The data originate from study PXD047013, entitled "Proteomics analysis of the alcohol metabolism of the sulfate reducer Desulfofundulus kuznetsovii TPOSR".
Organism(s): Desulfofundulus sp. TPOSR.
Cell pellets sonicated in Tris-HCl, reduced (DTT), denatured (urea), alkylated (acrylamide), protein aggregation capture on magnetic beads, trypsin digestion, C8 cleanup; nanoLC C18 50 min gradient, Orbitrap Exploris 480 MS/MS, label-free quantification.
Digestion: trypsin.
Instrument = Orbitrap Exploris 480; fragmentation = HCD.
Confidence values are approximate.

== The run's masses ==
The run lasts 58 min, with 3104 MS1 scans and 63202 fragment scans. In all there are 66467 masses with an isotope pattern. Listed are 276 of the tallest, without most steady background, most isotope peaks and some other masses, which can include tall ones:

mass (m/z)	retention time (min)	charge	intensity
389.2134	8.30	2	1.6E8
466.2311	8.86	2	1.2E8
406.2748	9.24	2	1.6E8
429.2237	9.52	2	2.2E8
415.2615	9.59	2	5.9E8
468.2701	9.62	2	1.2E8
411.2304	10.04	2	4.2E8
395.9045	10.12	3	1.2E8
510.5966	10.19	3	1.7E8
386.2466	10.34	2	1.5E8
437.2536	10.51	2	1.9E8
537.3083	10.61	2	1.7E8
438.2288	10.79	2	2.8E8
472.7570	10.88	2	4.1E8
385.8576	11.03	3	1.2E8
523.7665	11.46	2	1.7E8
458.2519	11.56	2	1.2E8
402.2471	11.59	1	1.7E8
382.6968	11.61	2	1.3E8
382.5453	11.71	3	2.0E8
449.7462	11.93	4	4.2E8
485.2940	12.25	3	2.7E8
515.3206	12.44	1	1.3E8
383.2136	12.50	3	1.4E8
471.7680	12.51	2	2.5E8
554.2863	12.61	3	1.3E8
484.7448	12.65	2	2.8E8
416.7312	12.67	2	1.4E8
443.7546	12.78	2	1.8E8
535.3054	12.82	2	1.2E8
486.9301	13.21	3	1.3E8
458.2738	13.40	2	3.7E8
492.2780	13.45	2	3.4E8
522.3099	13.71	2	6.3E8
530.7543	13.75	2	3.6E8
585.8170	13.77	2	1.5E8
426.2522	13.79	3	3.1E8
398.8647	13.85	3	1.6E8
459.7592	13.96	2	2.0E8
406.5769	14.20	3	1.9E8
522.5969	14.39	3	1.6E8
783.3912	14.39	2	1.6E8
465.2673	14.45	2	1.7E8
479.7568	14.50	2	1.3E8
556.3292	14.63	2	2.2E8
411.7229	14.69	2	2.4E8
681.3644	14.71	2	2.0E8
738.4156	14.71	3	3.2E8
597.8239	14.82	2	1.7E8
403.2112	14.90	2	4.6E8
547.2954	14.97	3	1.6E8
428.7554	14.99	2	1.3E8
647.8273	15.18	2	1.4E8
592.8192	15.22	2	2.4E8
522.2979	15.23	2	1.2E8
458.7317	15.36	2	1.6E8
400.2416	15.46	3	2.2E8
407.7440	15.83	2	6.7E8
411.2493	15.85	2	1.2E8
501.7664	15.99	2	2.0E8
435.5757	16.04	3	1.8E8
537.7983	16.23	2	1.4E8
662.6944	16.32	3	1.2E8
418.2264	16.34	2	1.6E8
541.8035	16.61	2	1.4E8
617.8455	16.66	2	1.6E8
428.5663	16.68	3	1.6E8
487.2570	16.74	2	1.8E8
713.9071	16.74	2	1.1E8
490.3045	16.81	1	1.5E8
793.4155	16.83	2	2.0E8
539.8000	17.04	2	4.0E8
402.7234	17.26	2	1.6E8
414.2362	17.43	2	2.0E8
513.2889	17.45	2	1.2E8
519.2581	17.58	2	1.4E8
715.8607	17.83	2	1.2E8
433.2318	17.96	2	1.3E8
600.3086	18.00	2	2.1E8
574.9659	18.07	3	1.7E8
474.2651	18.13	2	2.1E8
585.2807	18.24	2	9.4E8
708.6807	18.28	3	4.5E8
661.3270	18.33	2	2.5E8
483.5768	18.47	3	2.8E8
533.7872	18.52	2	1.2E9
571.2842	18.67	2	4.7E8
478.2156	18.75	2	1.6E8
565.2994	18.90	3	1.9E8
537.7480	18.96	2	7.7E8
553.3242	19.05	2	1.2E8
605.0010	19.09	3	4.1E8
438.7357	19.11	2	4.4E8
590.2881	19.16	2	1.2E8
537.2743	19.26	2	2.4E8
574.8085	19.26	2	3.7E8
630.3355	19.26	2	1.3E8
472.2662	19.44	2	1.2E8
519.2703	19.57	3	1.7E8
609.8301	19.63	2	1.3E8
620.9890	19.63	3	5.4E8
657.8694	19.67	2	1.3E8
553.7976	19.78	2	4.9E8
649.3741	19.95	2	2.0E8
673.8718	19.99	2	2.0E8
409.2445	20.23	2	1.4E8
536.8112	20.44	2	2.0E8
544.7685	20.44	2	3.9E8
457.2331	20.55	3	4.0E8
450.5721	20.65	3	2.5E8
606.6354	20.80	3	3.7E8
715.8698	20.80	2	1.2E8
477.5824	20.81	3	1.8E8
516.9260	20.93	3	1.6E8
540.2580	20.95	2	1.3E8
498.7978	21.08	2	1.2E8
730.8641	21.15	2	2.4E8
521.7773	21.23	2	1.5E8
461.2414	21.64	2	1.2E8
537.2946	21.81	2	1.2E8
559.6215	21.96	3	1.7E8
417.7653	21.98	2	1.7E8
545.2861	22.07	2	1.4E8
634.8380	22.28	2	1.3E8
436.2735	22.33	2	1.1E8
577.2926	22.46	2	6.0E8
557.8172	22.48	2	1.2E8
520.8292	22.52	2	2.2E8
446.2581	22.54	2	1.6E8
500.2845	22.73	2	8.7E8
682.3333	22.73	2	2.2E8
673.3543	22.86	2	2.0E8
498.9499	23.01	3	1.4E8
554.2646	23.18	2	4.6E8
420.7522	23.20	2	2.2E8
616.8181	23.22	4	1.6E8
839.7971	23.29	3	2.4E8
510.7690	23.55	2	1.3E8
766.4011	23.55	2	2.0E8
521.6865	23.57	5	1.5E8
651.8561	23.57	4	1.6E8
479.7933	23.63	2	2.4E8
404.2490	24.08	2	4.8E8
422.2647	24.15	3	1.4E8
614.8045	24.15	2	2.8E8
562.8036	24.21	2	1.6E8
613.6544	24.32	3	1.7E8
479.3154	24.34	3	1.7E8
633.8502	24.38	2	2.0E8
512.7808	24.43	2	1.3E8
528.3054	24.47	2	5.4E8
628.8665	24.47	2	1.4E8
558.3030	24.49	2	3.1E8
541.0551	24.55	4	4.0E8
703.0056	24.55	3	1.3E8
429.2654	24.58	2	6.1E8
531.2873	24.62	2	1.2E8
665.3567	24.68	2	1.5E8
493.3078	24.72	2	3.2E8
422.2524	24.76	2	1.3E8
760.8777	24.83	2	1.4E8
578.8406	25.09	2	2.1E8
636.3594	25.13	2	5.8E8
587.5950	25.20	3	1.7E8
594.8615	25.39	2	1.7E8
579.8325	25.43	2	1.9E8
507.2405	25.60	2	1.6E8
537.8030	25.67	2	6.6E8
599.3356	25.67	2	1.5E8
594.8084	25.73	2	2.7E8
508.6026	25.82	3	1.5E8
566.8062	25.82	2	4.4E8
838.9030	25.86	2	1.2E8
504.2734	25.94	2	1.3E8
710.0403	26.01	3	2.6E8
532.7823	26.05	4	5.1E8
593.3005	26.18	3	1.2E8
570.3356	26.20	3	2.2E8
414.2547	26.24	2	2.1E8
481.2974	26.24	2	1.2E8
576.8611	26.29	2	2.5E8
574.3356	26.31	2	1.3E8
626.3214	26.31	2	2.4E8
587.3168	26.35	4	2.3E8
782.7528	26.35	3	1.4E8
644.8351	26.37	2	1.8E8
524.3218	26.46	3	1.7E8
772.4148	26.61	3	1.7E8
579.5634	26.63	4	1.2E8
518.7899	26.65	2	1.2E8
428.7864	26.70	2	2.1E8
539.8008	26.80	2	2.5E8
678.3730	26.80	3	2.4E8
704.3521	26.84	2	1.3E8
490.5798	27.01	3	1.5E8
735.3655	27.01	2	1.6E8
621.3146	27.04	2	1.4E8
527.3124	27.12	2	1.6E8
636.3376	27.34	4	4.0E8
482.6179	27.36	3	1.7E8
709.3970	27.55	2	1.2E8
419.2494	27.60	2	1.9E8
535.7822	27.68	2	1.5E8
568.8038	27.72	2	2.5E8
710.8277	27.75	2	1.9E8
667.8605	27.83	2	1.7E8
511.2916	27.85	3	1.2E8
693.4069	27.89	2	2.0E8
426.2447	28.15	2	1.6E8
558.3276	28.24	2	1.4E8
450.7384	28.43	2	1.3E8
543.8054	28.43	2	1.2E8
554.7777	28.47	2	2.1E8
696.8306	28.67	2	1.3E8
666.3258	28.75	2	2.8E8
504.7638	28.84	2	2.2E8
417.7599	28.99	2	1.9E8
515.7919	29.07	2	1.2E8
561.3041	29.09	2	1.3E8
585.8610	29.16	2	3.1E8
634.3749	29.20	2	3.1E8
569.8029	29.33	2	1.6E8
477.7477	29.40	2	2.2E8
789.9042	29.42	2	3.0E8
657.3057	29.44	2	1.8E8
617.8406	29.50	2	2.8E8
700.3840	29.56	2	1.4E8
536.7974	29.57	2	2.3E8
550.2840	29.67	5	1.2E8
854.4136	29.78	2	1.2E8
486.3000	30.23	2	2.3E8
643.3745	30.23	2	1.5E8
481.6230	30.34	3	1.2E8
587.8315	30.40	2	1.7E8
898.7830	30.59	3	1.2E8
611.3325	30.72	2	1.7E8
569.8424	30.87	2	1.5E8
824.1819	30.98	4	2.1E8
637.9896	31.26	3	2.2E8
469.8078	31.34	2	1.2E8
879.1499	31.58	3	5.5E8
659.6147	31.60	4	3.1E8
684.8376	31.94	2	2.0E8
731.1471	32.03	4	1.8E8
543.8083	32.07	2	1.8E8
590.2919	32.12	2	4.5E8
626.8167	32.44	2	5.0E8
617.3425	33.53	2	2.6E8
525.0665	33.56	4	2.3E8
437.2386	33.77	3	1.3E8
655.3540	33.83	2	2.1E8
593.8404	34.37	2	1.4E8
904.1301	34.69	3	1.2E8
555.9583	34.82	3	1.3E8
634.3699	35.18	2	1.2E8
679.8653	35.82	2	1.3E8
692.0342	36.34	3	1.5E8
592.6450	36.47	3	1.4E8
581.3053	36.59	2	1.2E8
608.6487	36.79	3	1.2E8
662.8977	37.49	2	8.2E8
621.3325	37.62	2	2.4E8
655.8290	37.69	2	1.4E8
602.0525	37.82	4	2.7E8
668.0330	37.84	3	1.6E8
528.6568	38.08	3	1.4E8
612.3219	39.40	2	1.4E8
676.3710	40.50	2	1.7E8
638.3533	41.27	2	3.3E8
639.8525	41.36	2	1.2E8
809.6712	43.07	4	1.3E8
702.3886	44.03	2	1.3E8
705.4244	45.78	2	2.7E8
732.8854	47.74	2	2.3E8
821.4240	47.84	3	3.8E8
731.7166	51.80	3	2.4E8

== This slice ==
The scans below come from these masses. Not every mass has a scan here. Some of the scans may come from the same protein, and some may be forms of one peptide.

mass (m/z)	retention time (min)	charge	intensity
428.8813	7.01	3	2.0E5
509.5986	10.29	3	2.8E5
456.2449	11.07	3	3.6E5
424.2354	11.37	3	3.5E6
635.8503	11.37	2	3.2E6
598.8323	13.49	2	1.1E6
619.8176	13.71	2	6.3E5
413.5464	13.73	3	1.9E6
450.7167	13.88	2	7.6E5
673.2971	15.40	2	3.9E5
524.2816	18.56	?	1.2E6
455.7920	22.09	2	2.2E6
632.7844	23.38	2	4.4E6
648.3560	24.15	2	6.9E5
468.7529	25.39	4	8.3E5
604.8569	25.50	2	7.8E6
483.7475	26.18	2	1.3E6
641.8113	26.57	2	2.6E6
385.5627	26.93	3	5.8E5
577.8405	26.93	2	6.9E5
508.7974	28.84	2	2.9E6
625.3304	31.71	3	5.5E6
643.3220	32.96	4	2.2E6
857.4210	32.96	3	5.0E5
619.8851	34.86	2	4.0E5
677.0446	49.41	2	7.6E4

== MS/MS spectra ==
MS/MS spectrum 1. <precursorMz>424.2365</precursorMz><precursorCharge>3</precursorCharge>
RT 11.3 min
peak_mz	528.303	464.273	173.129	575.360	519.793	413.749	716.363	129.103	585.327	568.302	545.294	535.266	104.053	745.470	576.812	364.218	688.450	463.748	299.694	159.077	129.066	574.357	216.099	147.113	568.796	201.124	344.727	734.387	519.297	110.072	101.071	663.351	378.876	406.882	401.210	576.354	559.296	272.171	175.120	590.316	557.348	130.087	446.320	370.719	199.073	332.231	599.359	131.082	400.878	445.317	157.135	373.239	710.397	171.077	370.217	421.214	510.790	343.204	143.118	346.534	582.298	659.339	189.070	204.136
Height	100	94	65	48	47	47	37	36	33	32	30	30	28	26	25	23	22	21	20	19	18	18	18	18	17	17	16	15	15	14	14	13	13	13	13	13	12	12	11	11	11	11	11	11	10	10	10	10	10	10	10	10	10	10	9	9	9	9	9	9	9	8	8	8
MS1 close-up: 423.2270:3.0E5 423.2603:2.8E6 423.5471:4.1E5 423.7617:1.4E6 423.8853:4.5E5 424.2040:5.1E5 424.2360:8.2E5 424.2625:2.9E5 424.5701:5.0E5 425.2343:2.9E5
Peak labels:
  101.071 immonium Q
  175.120 y1
  199.073 b2-NH3
  216.099 b2
  272.171 y2
  299.694 y5(2+)
  364.218 y6(2+)
  413.749 y7(2+)
  464.273 y8(2+)
  519.297 y9-H2O(2+)
  519.793 y9-NH3(2+)
  528.303 y9(2+)
  576.812 y10-NH3(2+)
  585.327 y10(2+)
  710.397 y6-NH3
Sequence: TNQTVEAVRPR 0.99

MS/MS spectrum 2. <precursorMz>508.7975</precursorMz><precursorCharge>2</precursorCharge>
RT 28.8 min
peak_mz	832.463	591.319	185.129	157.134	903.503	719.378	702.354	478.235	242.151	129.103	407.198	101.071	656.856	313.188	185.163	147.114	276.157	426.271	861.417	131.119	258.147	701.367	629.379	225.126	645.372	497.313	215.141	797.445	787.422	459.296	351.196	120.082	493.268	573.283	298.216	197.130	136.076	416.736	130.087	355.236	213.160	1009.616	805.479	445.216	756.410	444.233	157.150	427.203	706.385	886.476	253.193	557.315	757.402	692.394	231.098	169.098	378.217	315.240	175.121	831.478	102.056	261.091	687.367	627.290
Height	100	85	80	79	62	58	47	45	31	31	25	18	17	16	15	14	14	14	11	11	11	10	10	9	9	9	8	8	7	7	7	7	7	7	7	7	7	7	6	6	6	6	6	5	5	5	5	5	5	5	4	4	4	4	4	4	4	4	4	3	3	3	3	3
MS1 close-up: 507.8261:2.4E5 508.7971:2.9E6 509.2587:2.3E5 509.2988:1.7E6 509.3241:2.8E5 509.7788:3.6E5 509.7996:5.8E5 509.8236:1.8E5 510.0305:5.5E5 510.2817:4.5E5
Peak labels:
  101.071 immonium Q
  102.056 immonium E
  129.103 y1-H2O
  130.087 y1-NH3
  147.114 y1
  157.134 a2
  185.129 b2
  242.151 LQ internal
  258.147 y2-H2O
  261.091 ME internal
  276.157 y2
  298.216 b3
  313.188 ALQ internal
  355.236 LQL internal
  407.198 y3
  416.736 y7(2+)
  426.271 b4
  444.233 QLAM internal
  445.216 LAME internal
  478.235 y4
  591.319 y5
  701.367 y6-H2O
  702.354 y6-NH3
  719.378 y6
  832.463 y7
  886.476 y8-NH3
  903.503 y8
Sequence: LALQLAMEK 0.99

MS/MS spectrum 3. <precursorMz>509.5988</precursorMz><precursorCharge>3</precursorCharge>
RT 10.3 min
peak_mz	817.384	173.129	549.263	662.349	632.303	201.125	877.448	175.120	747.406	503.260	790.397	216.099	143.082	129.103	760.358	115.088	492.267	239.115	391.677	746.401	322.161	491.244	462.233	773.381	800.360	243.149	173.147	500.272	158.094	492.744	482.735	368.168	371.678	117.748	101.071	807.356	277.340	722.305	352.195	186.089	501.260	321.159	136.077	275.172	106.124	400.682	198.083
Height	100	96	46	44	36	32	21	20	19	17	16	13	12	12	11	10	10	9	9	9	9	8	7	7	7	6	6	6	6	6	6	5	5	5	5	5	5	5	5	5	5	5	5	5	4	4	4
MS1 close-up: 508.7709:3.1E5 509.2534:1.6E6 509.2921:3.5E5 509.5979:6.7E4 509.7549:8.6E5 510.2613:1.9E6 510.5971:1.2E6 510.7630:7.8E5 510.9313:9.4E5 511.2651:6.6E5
Peak labels: none
Sequence: unassigned

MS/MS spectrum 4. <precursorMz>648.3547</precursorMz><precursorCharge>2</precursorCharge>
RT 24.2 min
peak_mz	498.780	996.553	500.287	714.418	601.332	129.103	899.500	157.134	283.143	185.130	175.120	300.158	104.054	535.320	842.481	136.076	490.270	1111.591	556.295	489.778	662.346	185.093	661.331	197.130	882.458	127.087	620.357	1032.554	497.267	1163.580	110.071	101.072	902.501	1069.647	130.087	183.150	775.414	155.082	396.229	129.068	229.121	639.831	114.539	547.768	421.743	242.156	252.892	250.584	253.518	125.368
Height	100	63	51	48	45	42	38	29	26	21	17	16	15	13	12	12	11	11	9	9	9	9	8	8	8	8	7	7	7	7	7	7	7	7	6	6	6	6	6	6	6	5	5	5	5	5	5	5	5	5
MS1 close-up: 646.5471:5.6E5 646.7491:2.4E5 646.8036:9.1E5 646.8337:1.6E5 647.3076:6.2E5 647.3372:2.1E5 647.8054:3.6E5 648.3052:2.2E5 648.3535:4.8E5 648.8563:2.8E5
Peak labels:
  101.072 immonium Q
  127.087 PG-CO internal
  155.082 PG internal
  157.134 a2
  175.120 y1
  185.130 b2
  197.130 PV internal
  229.121 LD internal
  283.143 PGQ internal
  300.158 b3
  396.229 PGQL internal
  421.743 y7(2+)
  489.778 y9-H2O(2+)
  490.270 y9-NH3(2+)
  498.780 y9(2+)
  500.287 y4
  556.295 y10(2+)
  601.332 y5
  714.418 y6
  842.481 y7
  899.500 y8
  996.553 y9
  1111.591 y10
Sequence: ALDPGQLTPVER 0.99

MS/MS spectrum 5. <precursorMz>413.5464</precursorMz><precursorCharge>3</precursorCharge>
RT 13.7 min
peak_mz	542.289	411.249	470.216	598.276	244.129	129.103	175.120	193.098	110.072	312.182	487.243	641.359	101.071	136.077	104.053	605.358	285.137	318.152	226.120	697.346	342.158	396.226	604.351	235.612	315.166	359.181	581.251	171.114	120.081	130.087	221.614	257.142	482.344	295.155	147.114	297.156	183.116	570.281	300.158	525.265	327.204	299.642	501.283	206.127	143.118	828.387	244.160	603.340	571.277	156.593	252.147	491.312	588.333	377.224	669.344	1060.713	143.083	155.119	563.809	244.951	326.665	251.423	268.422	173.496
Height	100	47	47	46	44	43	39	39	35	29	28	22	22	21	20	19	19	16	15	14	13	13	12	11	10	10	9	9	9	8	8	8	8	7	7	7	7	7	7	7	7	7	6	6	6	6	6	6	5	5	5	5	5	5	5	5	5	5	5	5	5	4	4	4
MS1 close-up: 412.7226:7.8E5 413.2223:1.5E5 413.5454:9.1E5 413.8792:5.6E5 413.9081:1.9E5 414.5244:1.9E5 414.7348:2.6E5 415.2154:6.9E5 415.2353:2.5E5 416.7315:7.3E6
Peak labels:
  101.071 immonium Q
  104.053 immonium M
  110.072 immonium H
  120.081 immonium F
  156.593 y2(2+)
  175.120 y1
  206.127 y3(2+)
  235.612 b4(2+)
  257.142 a2
  285.137 b2
  295.155 y2-NH3
  299.642 b5(2+)
  312.182 y2
  342.158 b3
  411.249 y3
  470.216 b4
  525.265 y4-NH3
  542.289 y4
  570.281 a5
  581.251 b5-NH3
  598.276 b5
  641.359 y5
  697.346 b6
  828.387 b7
Sequence: HFGQQVMVHR 0.99

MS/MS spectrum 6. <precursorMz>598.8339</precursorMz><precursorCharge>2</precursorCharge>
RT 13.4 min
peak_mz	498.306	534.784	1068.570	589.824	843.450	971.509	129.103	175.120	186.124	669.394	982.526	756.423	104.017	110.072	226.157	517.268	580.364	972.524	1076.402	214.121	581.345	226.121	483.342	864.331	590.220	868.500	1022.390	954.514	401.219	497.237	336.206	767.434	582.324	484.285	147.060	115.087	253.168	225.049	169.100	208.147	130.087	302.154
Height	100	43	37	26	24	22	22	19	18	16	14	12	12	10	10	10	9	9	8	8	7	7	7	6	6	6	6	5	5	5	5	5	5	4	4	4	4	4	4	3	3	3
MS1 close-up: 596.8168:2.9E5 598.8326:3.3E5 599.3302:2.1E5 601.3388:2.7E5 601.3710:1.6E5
Peak labels:
  110.072 immonium H
  175.120 y1
  208.147 b2-H2O
  226.121 PQ internal
  226.157 b2
  336.206 b3-H2O
  497.237 PQSSP internal
  534.784 y9(2+)
  589.824 prec-H2O(2+)
  669.394 y5
  756.423 y6
  843.450 y7
  971.509 y8
  1068.570 y9
Sequence: KPQSSPLFHR 0.99

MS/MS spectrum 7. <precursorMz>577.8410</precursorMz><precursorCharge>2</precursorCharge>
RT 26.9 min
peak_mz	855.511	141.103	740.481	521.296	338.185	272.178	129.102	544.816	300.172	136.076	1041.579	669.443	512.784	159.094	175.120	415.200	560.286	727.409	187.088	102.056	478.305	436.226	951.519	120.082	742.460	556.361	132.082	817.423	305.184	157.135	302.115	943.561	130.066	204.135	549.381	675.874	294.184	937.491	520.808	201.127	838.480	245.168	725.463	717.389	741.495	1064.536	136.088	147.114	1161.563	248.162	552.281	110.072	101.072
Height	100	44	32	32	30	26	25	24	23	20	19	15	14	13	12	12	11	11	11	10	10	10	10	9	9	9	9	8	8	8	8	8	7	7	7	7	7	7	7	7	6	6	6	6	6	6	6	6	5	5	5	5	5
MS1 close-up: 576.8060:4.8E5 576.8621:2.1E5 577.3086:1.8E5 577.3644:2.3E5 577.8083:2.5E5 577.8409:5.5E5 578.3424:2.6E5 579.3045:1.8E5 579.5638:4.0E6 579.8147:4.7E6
Peak labels:
  129.102 y1-H2O
  147.114 y1
  159.094 immonium W
  204.135 y2
  272.178 a2
  300.172 b2
  302.115 WD internal
  415.200 b3
  512.784 y9-NH3(2+)
  521.296 y9(2+)
  556.361 y5
  669.443 y6
  740.481 y7
  838.480 y8-NH3
  855.511 y8
  1041.579 y9
Sequence: LWDALRPVGK 0.99

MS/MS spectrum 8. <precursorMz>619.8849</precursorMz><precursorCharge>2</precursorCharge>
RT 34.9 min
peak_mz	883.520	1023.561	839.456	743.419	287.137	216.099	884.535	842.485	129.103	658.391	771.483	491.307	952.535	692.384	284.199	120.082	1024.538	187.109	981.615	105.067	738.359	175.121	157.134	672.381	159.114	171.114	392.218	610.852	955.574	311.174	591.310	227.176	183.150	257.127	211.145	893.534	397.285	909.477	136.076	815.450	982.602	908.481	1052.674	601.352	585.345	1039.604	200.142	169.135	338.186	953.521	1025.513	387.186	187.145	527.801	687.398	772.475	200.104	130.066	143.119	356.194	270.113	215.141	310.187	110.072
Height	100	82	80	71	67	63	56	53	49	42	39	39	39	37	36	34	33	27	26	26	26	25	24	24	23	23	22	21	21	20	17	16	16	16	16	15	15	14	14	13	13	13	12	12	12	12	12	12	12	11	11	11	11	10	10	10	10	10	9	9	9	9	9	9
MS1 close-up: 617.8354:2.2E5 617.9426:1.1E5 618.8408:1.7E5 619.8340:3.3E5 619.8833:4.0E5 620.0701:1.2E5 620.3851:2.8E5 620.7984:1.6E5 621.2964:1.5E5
Peak labels:
  143.119 a2
  171.114 b2
  175.121 y1
  284.199 b3
  397.285 b4
  601.352 y5
  672.381 y6
  743.419 y7
  842.485 y8
  955.574 y9
Sequence: VALLVAALQQGR 0.95
Further peaks fit a co-eluting peptide: QAGVPVLGWVGR, 2+, precursor 619.85. Ions: b2 200.104, b3 257.127, b4 356.194, y6 687.398, y8 883.520

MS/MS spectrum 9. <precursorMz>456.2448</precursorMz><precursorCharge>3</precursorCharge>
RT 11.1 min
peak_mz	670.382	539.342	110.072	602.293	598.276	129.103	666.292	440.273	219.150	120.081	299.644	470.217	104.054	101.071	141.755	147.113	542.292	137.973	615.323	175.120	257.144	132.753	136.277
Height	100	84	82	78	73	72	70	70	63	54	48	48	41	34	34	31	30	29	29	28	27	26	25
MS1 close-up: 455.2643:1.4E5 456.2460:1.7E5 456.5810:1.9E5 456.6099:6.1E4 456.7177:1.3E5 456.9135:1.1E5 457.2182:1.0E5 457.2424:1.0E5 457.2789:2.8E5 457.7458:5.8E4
Relative to scan 5, the neutral mass is about 128.10 Da heavier. Shared peaks include that scan's b4, b5 and b5(2+). Moved by the same mass: scan 5's y2 to 440.273 (y3 here), y3 to 539.342 (y4 here), y4 to 670.382 (y5 here).
Peak labels:
  101.071 immonium Q
  104.054 immonium M
  110.072 immonium H
  120.081 immonium F
  129.103 y1-H2O
  147.113 y1
  257.144 a2
  299.644 b5(2+)
  440.273 y3
  470.217 b4
  539.342 y4
  598.276 b5
  602.293 b10-NH3(2+)
  615.323 y10(2+)
  670.382 y5
Sequence: HFGQQVMVHRK 0.99

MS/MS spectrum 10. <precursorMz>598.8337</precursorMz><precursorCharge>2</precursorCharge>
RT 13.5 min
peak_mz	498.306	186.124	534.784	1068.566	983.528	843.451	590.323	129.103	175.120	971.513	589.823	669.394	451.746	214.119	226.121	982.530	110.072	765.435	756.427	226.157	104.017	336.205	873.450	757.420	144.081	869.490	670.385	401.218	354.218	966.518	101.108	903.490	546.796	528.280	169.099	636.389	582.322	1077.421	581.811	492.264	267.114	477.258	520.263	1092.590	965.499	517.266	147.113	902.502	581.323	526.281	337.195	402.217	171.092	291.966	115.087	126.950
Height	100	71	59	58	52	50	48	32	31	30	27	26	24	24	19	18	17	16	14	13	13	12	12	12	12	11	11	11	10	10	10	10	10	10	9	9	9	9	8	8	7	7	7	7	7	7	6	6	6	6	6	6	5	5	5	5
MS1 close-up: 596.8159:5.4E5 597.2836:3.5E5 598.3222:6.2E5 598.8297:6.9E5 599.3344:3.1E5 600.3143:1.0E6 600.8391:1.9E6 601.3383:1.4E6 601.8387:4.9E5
Same precursor as scan 6 and at about the same time. Recurring here: scan 6's b2, y1, y5, y6, y7, y8, y9 and y9(2+).
Peak labels:
  101.108 a1
  110.072 immonium H
  175.120 y1
  226.121 PQ internal
  226.157 b2
  336.205 b3-H2O
  337.195 b3-NH3
  354.218 b3
  477.258 y8-H2O(2+)
  526.281 y9-NH3(2+)
  528.280 b5
  534.784 y9(2+)
  589.823 prec-H2O(2+)
  590.323 prec-NH3(2+)
  669.394 y5
  756.427 y6
  843.451 y7
  971.513 y8
  1068.566 y9
Sequence: KPQSSPLFHR 0.99

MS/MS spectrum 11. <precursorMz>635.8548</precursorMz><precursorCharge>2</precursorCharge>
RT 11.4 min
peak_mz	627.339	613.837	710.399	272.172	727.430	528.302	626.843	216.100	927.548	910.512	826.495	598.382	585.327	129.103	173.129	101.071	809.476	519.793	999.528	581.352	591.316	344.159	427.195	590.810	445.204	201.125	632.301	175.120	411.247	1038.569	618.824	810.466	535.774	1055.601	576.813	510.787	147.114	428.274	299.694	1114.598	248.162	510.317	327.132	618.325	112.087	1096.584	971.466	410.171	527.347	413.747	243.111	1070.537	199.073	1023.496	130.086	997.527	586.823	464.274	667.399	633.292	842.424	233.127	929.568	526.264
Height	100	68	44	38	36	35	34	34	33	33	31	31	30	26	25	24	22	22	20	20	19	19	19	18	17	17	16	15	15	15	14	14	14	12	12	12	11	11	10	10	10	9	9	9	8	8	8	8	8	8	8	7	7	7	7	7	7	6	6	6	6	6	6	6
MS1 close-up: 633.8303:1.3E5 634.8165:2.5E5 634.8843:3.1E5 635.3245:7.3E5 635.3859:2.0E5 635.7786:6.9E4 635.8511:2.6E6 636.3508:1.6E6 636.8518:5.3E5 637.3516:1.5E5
Same neutral mass as scan 1, at another charge and at about the same time. Recurring here: scan 1's b2, y1, y2, y5(2+), y7(2+), y8(2+), y9(2+) and y10(2+).
Peak labels:
  101.071 immonium Q
  112.087 immonium R-NH3
  173.129 TV-CO internal
  175.120 y1
  199.073 b2-NH3
  201.125 TV internal
  216.100 b2
  243.111 NQ internal
  272.172 y2
  299.694 y5(2+)
  327.132 b3-NH3
  344.159 b3
  411.247 y3-NH3
  413.747 y7(2+)
  427.195 b4-H2O
  428.274 y3
  445.204 b4
  464.274 y8(2+)
  510.317 y4-NH3
  519.793 y9-NH3(2+)
  526.264 b5-H2O
  527.347 y4
  528.302 y9(2+)
  576.813 y10-NH3(2+)
  581.352 y5-NH3
  585.327 y10(2+)
  598.382 y5
  626.843 prec-H2O(2+)
  627.339 prec-NH3(2+)
  710.399 y6-NH3
  727.430 y6
  809.476 y7-NH3
  826.495 y7
  910.512 y8-NH3
  927.548 y8
  999.528 b9
  1038.569 y9-NH3
  1055.601 y9
  1096.584 b10
Sequence: TNQTVEAVRPR 0.90

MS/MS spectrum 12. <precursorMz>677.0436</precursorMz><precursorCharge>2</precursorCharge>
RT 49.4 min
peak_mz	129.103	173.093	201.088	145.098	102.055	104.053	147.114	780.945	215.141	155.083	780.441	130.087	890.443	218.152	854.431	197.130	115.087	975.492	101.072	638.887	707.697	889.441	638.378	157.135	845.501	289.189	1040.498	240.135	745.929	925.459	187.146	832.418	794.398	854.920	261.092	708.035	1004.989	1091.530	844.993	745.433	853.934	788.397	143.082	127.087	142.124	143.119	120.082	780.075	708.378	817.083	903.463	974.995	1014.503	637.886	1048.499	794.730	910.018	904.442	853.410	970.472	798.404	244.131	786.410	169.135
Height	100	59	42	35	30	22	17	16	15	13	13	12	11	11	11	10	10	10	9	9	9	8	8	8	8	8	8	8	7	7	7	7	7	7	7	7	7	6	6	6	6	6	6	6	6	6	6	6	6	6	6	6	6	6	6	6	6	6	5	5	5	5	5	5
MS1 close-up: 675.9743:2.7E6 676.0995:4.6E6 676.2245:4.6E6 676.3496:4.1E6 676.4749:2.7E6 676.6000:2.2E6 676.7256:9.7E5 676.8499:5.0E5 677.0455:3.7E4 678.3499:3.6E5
Peak labels: none
Sequence: no peptide assigned

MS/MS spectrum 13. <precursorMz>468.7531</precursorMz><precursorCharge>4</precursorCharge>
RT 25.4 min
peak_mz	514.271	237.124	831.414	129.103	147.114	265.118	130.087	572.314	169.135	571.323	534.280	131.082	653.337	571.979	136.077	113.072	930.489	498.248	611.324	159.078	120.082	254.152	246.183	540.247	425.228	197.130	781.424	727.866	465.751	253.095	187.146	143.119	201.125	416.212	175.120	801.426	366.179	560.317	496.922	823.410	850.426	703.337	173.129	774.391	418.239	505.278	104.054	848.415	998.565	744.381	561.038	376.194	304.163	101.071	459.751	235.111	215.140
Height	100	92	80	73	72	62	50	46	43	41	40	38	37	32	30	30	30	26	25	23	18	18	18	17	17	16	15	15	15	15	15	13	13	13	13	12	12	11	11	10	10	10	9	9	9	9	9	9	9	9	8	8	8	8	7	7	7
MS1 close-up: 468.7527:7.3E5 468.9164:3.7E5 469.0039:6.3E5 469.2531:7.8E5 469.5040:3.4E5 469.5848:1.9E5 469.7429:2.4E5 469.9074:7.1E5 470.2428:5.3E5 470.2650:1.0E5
Peak labels: none
Sequence: no reliable match

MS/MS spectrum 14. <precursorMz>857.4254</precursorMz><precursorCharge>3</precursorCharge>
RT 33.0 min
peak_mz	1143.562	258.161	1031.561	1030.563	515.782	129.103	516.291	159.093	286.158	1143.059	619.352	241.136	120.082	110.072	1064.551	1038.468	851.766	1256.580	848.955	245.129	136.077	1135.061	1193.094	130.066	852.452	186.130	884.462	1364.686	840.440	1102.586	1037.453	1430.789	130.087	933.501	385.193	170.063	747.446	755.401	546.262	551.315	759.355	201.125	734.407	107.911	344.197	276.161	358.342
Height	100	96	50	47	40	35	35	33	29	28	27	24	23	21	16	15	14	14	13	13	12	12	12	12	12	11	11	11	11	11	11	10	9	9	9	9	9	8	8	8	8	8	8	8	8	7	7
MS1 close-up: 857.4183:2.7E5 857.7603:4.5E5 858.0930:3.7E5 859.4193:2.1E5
Peak labels:
  120.082 immonium F
  129.103 y1-H2O
  130.066 y2-NH3(2+)
  130.087 y1-NH3
  136.077 immonium Y
  159.093 immonium W
  245.129 PF internal
  258.161 a2
  276.161 y2
  286.158 b2
  344.197 PFV internal
  515.782 y9(2+)
  551.315 y10(2+)
  619.352 y5
  747.446 y6
  851.766 prec-NH3(3+)
  933.501 y8
  1030.563 y9
  1031.561 y9 isotope
  1143.059 y20(2+)
Sequence: WVSADELDKYDFAPADKPFVEK 0.90

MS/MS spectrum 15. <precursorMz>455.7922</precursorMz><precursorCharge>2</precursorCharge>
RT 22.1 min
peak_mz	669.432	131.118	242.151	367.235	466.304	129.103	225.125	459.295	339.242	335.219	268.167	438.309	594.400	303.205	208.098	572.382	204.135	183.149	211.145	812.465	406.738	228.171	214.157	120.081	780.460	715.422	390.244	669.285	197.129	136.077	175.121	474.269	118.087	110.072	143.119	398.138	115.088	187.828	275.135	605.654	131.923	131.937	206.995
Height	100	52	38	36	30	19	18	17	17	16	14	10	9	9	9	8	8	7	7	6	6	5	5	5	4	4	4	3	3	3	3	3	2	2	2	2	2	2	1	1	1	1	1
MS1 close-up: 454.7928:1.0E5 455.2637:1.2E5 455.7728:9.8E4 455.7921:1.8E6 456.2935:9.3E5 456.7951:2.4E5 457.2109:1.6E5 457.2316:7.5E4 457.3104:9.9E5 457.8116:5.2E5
Peak labels:
  183.149 PL-CO internal
  204.135 y2
  211.145 PL internal
  214.157 a2
  225.125 b2-NH3
  228.171 VK internal
  242.151 b2
  268.167 PLG internal
  303.205 y3
  335.219 y7(2+)
  367.235 PLGV internal
  459.295 y5
  466.304 PLGVV internal
  572.382 y6
  594.400 PLGVVK internal
  669.432 y7
  780.460 y8-NH3
Sequence: LQPLGVVKG 0.99

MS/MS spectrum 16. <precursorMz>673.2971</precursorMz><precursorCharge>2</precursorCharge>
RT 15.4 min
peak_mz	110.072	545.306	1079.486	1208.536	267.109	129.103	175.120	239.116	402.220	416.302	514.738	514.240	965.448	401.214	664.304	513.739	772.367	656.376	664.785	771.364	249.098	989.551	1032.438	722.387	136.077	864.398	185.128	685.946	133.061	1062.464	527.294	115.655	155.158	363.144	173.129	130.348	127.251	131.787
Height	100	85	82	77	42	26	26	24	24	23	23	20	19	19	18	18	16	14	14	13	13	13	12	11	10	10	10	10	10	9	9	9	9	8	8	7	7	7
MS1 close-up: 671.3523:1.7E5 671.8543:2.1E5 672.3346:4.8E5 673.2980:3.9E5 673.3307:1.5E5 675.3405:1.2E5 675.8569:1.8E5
Peak labels:
  110.072 immonium H
  136.077 immonium Y
  175.120 y1
  239.116 a2
  249.098 b2-H2O
  267.109 b2
  363.144 b3-H2O
  664.304 y4
  664.785 prec-NH3(2+)
  864.398 y6
  965.448 y7
  1062.464 y8-NH3
  1079.486 y8
  1208.536 y9
Sequence: HENTAEYYYR 0.99

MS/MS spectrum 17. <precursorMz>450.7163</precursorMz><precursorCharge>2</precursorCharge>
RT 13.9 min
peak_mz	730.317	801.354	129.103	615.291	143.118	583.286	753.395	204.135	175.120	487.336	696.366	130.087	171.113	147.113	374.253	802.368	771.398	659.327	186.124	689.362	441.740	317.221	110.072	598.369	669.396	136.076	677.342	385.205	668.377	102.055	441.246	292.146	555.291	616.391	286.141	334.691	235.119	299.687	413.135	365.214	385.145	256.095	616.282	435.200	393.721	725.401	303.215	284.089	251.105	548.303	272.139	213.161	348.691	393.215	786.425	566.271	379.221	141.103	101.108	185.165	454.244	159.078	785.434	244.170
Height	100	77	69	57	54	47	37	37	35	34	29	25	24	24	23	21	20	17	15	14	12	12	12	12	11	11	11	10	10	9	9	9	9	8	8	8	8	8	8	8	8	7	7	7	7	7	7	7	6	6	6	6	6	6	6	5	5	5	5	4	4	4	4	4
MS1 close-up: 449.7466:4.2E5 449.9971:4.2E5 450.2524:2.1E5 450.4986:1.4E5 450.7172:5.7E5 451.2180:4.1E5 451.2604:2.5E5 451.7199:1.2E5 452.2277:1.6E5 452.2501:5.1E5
Peak labels:
  136.076 immonium Y
  143.118 a2
  171.113 b2
  175.120 y1
  272.139 y2-NH3
  286.141 b3
  435.200 y3-NH3
  615.291 y4
  730.317 y5
  801.354 y6
Sequence: VADYYNR 0.80

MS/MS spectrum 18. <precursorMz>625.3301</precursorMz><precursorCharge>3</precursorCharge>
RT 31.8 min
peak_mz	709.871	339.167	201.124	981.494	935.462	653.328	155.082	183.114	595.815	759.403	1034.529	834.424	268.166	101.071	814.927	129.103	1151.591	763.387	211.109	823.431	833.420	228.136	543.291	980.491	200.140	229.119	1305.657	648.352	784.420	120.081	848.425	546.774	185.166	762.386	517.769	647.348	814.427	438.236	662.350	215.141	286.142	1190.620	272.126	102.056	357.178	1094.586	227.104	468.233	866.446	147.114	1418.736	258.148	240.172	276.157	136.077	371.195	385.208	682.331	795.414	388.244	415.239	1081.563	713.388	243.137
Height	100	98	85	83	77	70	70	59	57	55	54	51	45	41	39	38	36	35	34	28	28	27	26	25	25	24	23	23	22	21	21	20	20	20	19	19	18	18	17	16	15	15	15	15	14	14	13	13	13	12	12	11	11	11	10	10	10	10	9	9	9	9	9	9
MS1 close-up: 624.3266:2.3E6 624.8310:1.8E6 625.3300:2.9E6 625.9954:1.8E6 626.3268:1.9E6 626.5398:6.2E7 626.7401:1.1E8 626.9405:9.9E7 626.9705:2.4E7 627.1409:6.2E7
Peak labels:
  101.071 immonium Q
  102.056 a1
  129.103 y1-H2O
  147.114 y1
  200.140 VQ-CO internal
  201.124 a2
  211.109 b2-H2O
  228.136 VQ internal
  229.119 b2
  258.148 y2-H2O
  272.126 DGV internal
  276.157 y2
  286.142 IDG internal
  339.167 b3-H2O
  357.178 b3
  371.195 DGVV internal
  385.208 VIDG internal
  438.236 b4-H2O
  468.233 y7(2+)
  517.769 y8(2+)
  543.291 y4-H2O
  595.815 y10(2+)
  653.328 y11(2+)
  662.350 y5
  709.871 y12(2+)
  759.403 y13(2+)
  814.427 y14-H2O(2+)
  814.927 y14-NH3(2+)
  823.431 y14(2+)
  848.425 y6
  935.462 y7
  1034.529 y8
  1190.620 y10
  1305.657 y11
  1418.736 y12
Sequence: EVQVIDGVVSWTREEK 0.99

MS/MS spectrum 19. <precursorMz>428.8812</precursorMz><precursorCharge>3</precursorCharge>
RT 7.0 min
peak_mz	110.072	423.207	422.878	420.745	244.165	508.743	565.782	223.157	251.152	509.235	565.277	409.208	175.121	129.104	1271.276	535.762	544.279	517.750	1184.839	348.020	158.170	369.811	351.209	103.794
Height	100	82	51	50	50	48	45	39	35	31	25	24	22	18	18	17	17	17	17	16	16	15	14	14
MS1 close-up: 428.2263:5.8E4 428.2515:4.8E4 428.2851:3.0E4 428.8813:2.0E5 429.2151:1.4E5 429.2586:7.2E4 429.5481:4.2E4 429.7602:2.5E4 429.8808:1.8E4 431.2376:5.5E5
Peak labels: none
Sequence: unidentified

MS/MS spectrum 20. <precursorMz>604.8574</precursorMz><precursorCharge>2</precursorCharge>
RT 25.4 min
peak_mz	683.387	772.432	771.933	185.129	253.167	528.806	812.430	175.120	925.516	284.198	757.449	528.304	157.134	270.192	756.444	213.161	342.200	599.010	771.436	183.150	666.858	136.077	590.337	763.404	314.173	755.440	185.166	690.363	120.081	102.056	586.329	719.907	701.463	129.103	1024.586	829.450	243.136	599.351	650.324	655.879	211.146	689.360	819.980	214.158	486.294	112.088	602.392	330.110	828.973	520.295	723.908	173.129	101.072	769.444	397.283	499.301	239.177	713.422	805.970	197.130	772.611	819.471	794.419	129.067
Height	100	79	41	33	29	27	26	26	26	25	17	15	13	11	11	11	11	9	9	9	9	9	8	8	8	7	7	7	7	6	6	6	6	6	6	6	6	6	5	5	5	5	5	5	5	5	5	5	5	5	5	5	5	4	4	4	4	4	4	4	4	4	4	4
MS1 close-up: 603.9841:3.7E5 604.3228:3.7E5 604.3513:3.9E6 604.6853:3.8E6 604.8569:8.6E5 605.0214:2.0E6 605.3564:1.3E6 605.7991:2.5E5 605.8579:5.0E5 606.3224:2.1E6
Peak labels:
  102.056 immonium E
  112.088 immonium R-NH3
  157.134 a2
  175.120 y1
  185.129 b2
  284.198 b3
  342.200 y7(2+)
  397.283 b4
  499.301 y5
  586.329 y6
  683.387 y7
  794.419 y8-H2O
  812.430 y8
  925.516 y9
  1024.586 y10
Sequence: ALVLEPSPVGAR 0.99

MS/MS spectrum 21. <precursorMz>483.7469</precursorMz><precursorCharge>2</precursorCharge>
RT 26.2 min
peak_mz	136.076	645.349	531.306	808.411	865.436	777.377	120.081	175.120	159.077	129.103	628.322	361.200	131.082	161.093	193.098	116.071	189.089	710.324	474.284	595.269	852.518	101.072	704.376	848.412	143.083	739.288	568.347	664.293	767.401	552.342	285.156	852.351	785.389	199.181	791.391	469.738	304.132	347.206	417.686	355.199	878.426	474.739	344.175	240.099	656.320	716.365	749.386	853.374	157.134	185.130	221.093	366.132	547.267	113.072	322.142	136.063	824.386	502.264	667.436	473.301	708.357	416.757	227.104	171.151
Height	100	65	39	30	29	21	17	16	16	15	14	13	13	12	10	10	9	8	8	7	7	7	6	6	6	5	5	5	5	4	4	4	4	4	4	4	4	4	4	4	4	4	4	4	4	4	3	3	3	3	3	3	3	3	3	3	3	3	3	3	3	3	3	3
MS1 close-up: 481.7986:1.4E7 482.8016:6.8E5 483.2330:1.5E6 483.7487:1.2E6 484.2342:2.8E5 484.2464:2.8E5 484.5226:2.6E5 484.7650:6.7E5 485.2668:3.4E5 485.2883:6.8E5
Peak labels:
  131.082 a2
  136.076 immonium Y
  159.077 b2
  175.120 y1
  193.098 GY-CO internal
  221.093 GY internal
  285.156 NGL internal
  304.132 b3-H2O
  322.142 b3
  344.175 y2-NH3
  361.200 y2
  474.284 y3
  474.739 prec-H2O(2+)
  531.306 y4
  628.322 y5-NH3
  645.349 y5
  791.391 y6-NH3
  808.411 y6
  848.412 y7-NH3
  865.436 y7
Sequence: TGYNGLWR 0.99

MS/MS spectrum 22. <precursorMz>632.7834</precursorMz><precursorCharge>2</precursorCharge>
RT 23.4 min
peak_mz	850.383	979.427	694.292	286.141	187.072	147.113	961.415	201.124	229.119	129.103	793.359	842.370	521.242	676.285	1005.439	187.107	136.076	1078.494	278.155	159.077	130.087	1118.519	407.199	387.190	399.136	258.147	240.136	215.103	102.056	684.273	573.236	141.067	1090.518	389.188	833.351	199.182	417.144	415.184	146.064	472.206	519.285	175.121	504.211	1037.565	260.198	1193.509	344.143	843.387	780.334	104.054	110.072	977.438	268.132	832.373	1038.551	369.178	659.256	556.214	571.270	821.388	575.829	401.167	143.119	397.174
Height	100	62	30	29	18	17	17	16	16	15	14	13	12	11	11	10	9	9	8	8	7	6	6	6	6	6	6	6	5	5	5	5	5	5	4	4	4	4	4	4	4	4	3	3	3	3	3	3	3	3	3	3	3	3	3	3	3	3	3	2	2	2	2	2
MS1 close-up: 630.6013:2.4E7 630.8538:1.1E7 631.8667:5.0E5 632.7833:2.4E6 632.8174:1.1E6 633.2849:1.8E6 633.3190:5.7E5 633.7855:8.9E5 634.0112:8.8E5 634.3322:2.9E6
Peak labels:
  102.056 immonium E
  104.054 immonium M
  175.121 y1
  201.124 a2
  229.119 b2
  344.143 b3
  397.174 y6(2+)
  472.206 b4
  571.270 b5
  676.285 y5-H2O
  694.292 y5
  793.359 y6
Sequence: DIDQVM(ox)EDQR 0.25

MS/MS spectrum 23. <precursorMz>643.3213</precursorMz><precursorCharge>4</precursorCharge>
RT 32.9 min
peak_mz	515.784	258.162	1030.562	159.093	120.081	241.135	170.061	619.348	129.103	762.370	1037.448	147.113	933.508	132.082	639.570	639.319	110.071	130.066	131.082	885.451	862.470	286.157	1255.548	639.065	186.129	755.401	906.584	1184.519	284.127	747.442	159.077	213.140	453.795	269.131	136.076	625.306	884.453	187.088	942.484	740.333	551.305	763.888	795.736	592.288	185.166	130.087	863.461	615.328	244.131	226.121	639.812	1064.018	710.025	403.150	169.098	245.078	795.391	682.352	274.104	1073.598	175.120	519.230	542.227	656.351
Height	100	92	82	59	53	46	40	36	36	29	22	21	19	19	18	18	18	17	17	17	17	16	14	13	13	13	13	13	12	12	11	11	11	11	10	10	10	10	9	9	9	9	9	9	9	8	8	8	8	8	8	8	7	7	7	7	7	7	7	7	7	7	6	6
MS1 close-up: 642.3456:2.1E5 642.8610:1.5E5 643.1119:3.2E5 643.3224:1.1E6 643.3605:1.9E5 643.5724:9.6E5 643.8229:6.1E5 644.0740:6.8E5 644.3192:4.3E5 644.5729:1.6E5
The same neutral mass as scan 14, in a different charge state and at about the same time. Recurring here: that scan's b2, y5, y6, y8, y9, y9(2+) and y10(2+).
Peak labels:
  120.081 immonium F
  129.103 y1-H2O
  130.066 y2-NH3(2+)
  130.087 y1-NH3
  131.082 SA-CO internal
  136.076 immonium Y
  147.113 y1
  159.077 SA internal
  159.093 immonium W
  169.098 AP internal
  244.131 DK internal
  245.078 DE internal
  258.162 a2
  274.104 SAD internal
  284.127 PAD internal
  286.157 b2
  403.150 SADE internal
  515.784 y9(2+)
  551.305 y10(2+)
  619.348 y5
  639.065 prec-NH3(4+)
  639.319 prec-NH3(4+) isotope
  639.570 prec-NH3(4+) 2nd isotope
  682.352 y12(2+)
  747.442 y6
  762.370 y20(3+)
  763.888 y13(2+)
  795.391 y21(3+)
  862.470 y7
  885.451 y15(2+)
  933.508 y8
  1030.562 y9
  1064.018 y18(2+)
Sequence: WVSADELDKYDFAPADKPFVEK 0.99

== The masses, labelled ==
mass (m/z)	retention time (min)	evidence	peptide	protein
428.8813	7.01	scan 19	unlabelled	-
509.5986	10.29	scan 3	unlabelled	-
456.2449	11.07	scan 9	HFGQQVMVHRK	3'-phosphate/5'-hydroxy nucleic acid ligase (A0A1M6DNX5)
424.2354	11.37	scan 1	TNQTVEAVRPR	3'-phosphate/5'-hydroxy nucleic acid ligase (A0A1M6DNX5)
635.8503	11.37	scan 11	TNQTVEAVRPR	3'-phosphate/5'-hydroxy nucleic acid ligase (A0A1M6DNX5)
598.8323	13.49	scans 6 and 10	KPQSSPLFHR	3'-phosphate/5'-hydroxy nucleic acid ligase (A0A1M6DNX5)
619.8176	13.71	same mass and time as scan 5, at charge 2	HFGQQVMVHR	3'-phosphate/5'-hydroxy nucleic acid ligase (A0A1M6DNX5)
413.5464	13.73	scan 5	HFGQQVMVHR	3'-phosphate/5'-hydroxy nucleic acid ligase (A0A1M6DNX5)
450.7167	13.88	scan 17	VADYYNR (uncertain)	3'-phosphate/5'-hydroxy nucleic acid ligase (A0A1M6DNX5), if the peptide is right
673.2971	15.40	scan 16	HENTAEYYYR	Site-specific DNA-methyltransferase (adenine-specific) (A0A1M6L0U3)
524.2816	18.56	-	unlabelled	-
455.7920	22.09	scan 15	LQPLGVVKG	a variant or close relative of 3'-phosphate/5'-hydroxy nucleic acid ligase (A0A1M6DNX5)
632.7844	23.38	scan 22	DIDQVM(ox)EDQR (only a guess)	3'-phosphate/5'-hydroxy nucleic acid ligase (A0A1M6DNX5), if the peptide is right
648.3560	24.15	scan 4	ALDPGQLTPVER	Site-specific DNA-methyltransferase (adenine-specific) (A0A1M6L0U3)
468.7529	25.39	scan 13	unlabelled	-
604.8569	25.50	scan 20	ALVLEPSPVGAR	thrB
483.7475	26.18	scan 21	TGYNGLWR	Site-specific DNA-methyltransferase (adenine-specific) (A0A1M6L0U3)
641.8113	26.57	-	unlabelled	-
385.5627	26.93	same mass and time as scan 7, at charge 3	LWDALRPVGK	Sporulation-control protein (A0A1M6CIJ0)
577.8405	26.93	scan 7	LWDALRPVGK	Sporulation-control protein (A0A1M6CIJ0)
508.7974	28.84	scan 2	LALQLAMEK	Antitoxin (A0A1M6FY58)
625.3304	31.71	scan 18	EVQVIDGVVSWTREEK	Uncharacterized protein (A0A6N7IS86)
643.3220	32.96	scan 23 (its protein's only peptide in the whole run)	WVSADELDKYDFAPADKPFVEK	8-oxo-dGTP diphosphatase (A0A1M6BD34) (rests on one peptide)
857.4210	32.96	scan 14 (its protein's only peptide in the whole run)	WVSADELDKYDFAPADKPFVEK	8-oxo-dGTP diphosphatase (A0A1M6BD34) (rests on one peptide)
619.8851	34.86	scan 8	VALLVAALQQGR	thrB
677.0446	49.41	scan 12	unlabelled	-

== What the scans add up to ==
- Scans 1, 5, 6, 9, 10, 11 and 15: 5 peptides of 3'-phosphate/5'-hydroxy nucleic acid ligase (SAMN02745219_00991, A0A1M6DNX5, Desulfofundulus thermosubterraneus) or of its close relatives. Scans 17 and 22 may belong here too.
- Scans 4, 16 and 21: 3 peptides of Site-specific DNA-methyltransferase (adenine-specific) (SAMN02745219_03023, A0A1M6L0U3, Desulfofundulus thermosubterraneus). These scans cover residues 92-101, 104-115 and 125-132 of its 279 residues.
- Scans 8 and 20: 2 peptides of Homoserine kinase (thrB, A0A6N7IQZ2, Desulfofundulus thermobenzoicus). These scans cover residues 197-208 and 284-295 of its 301 residues.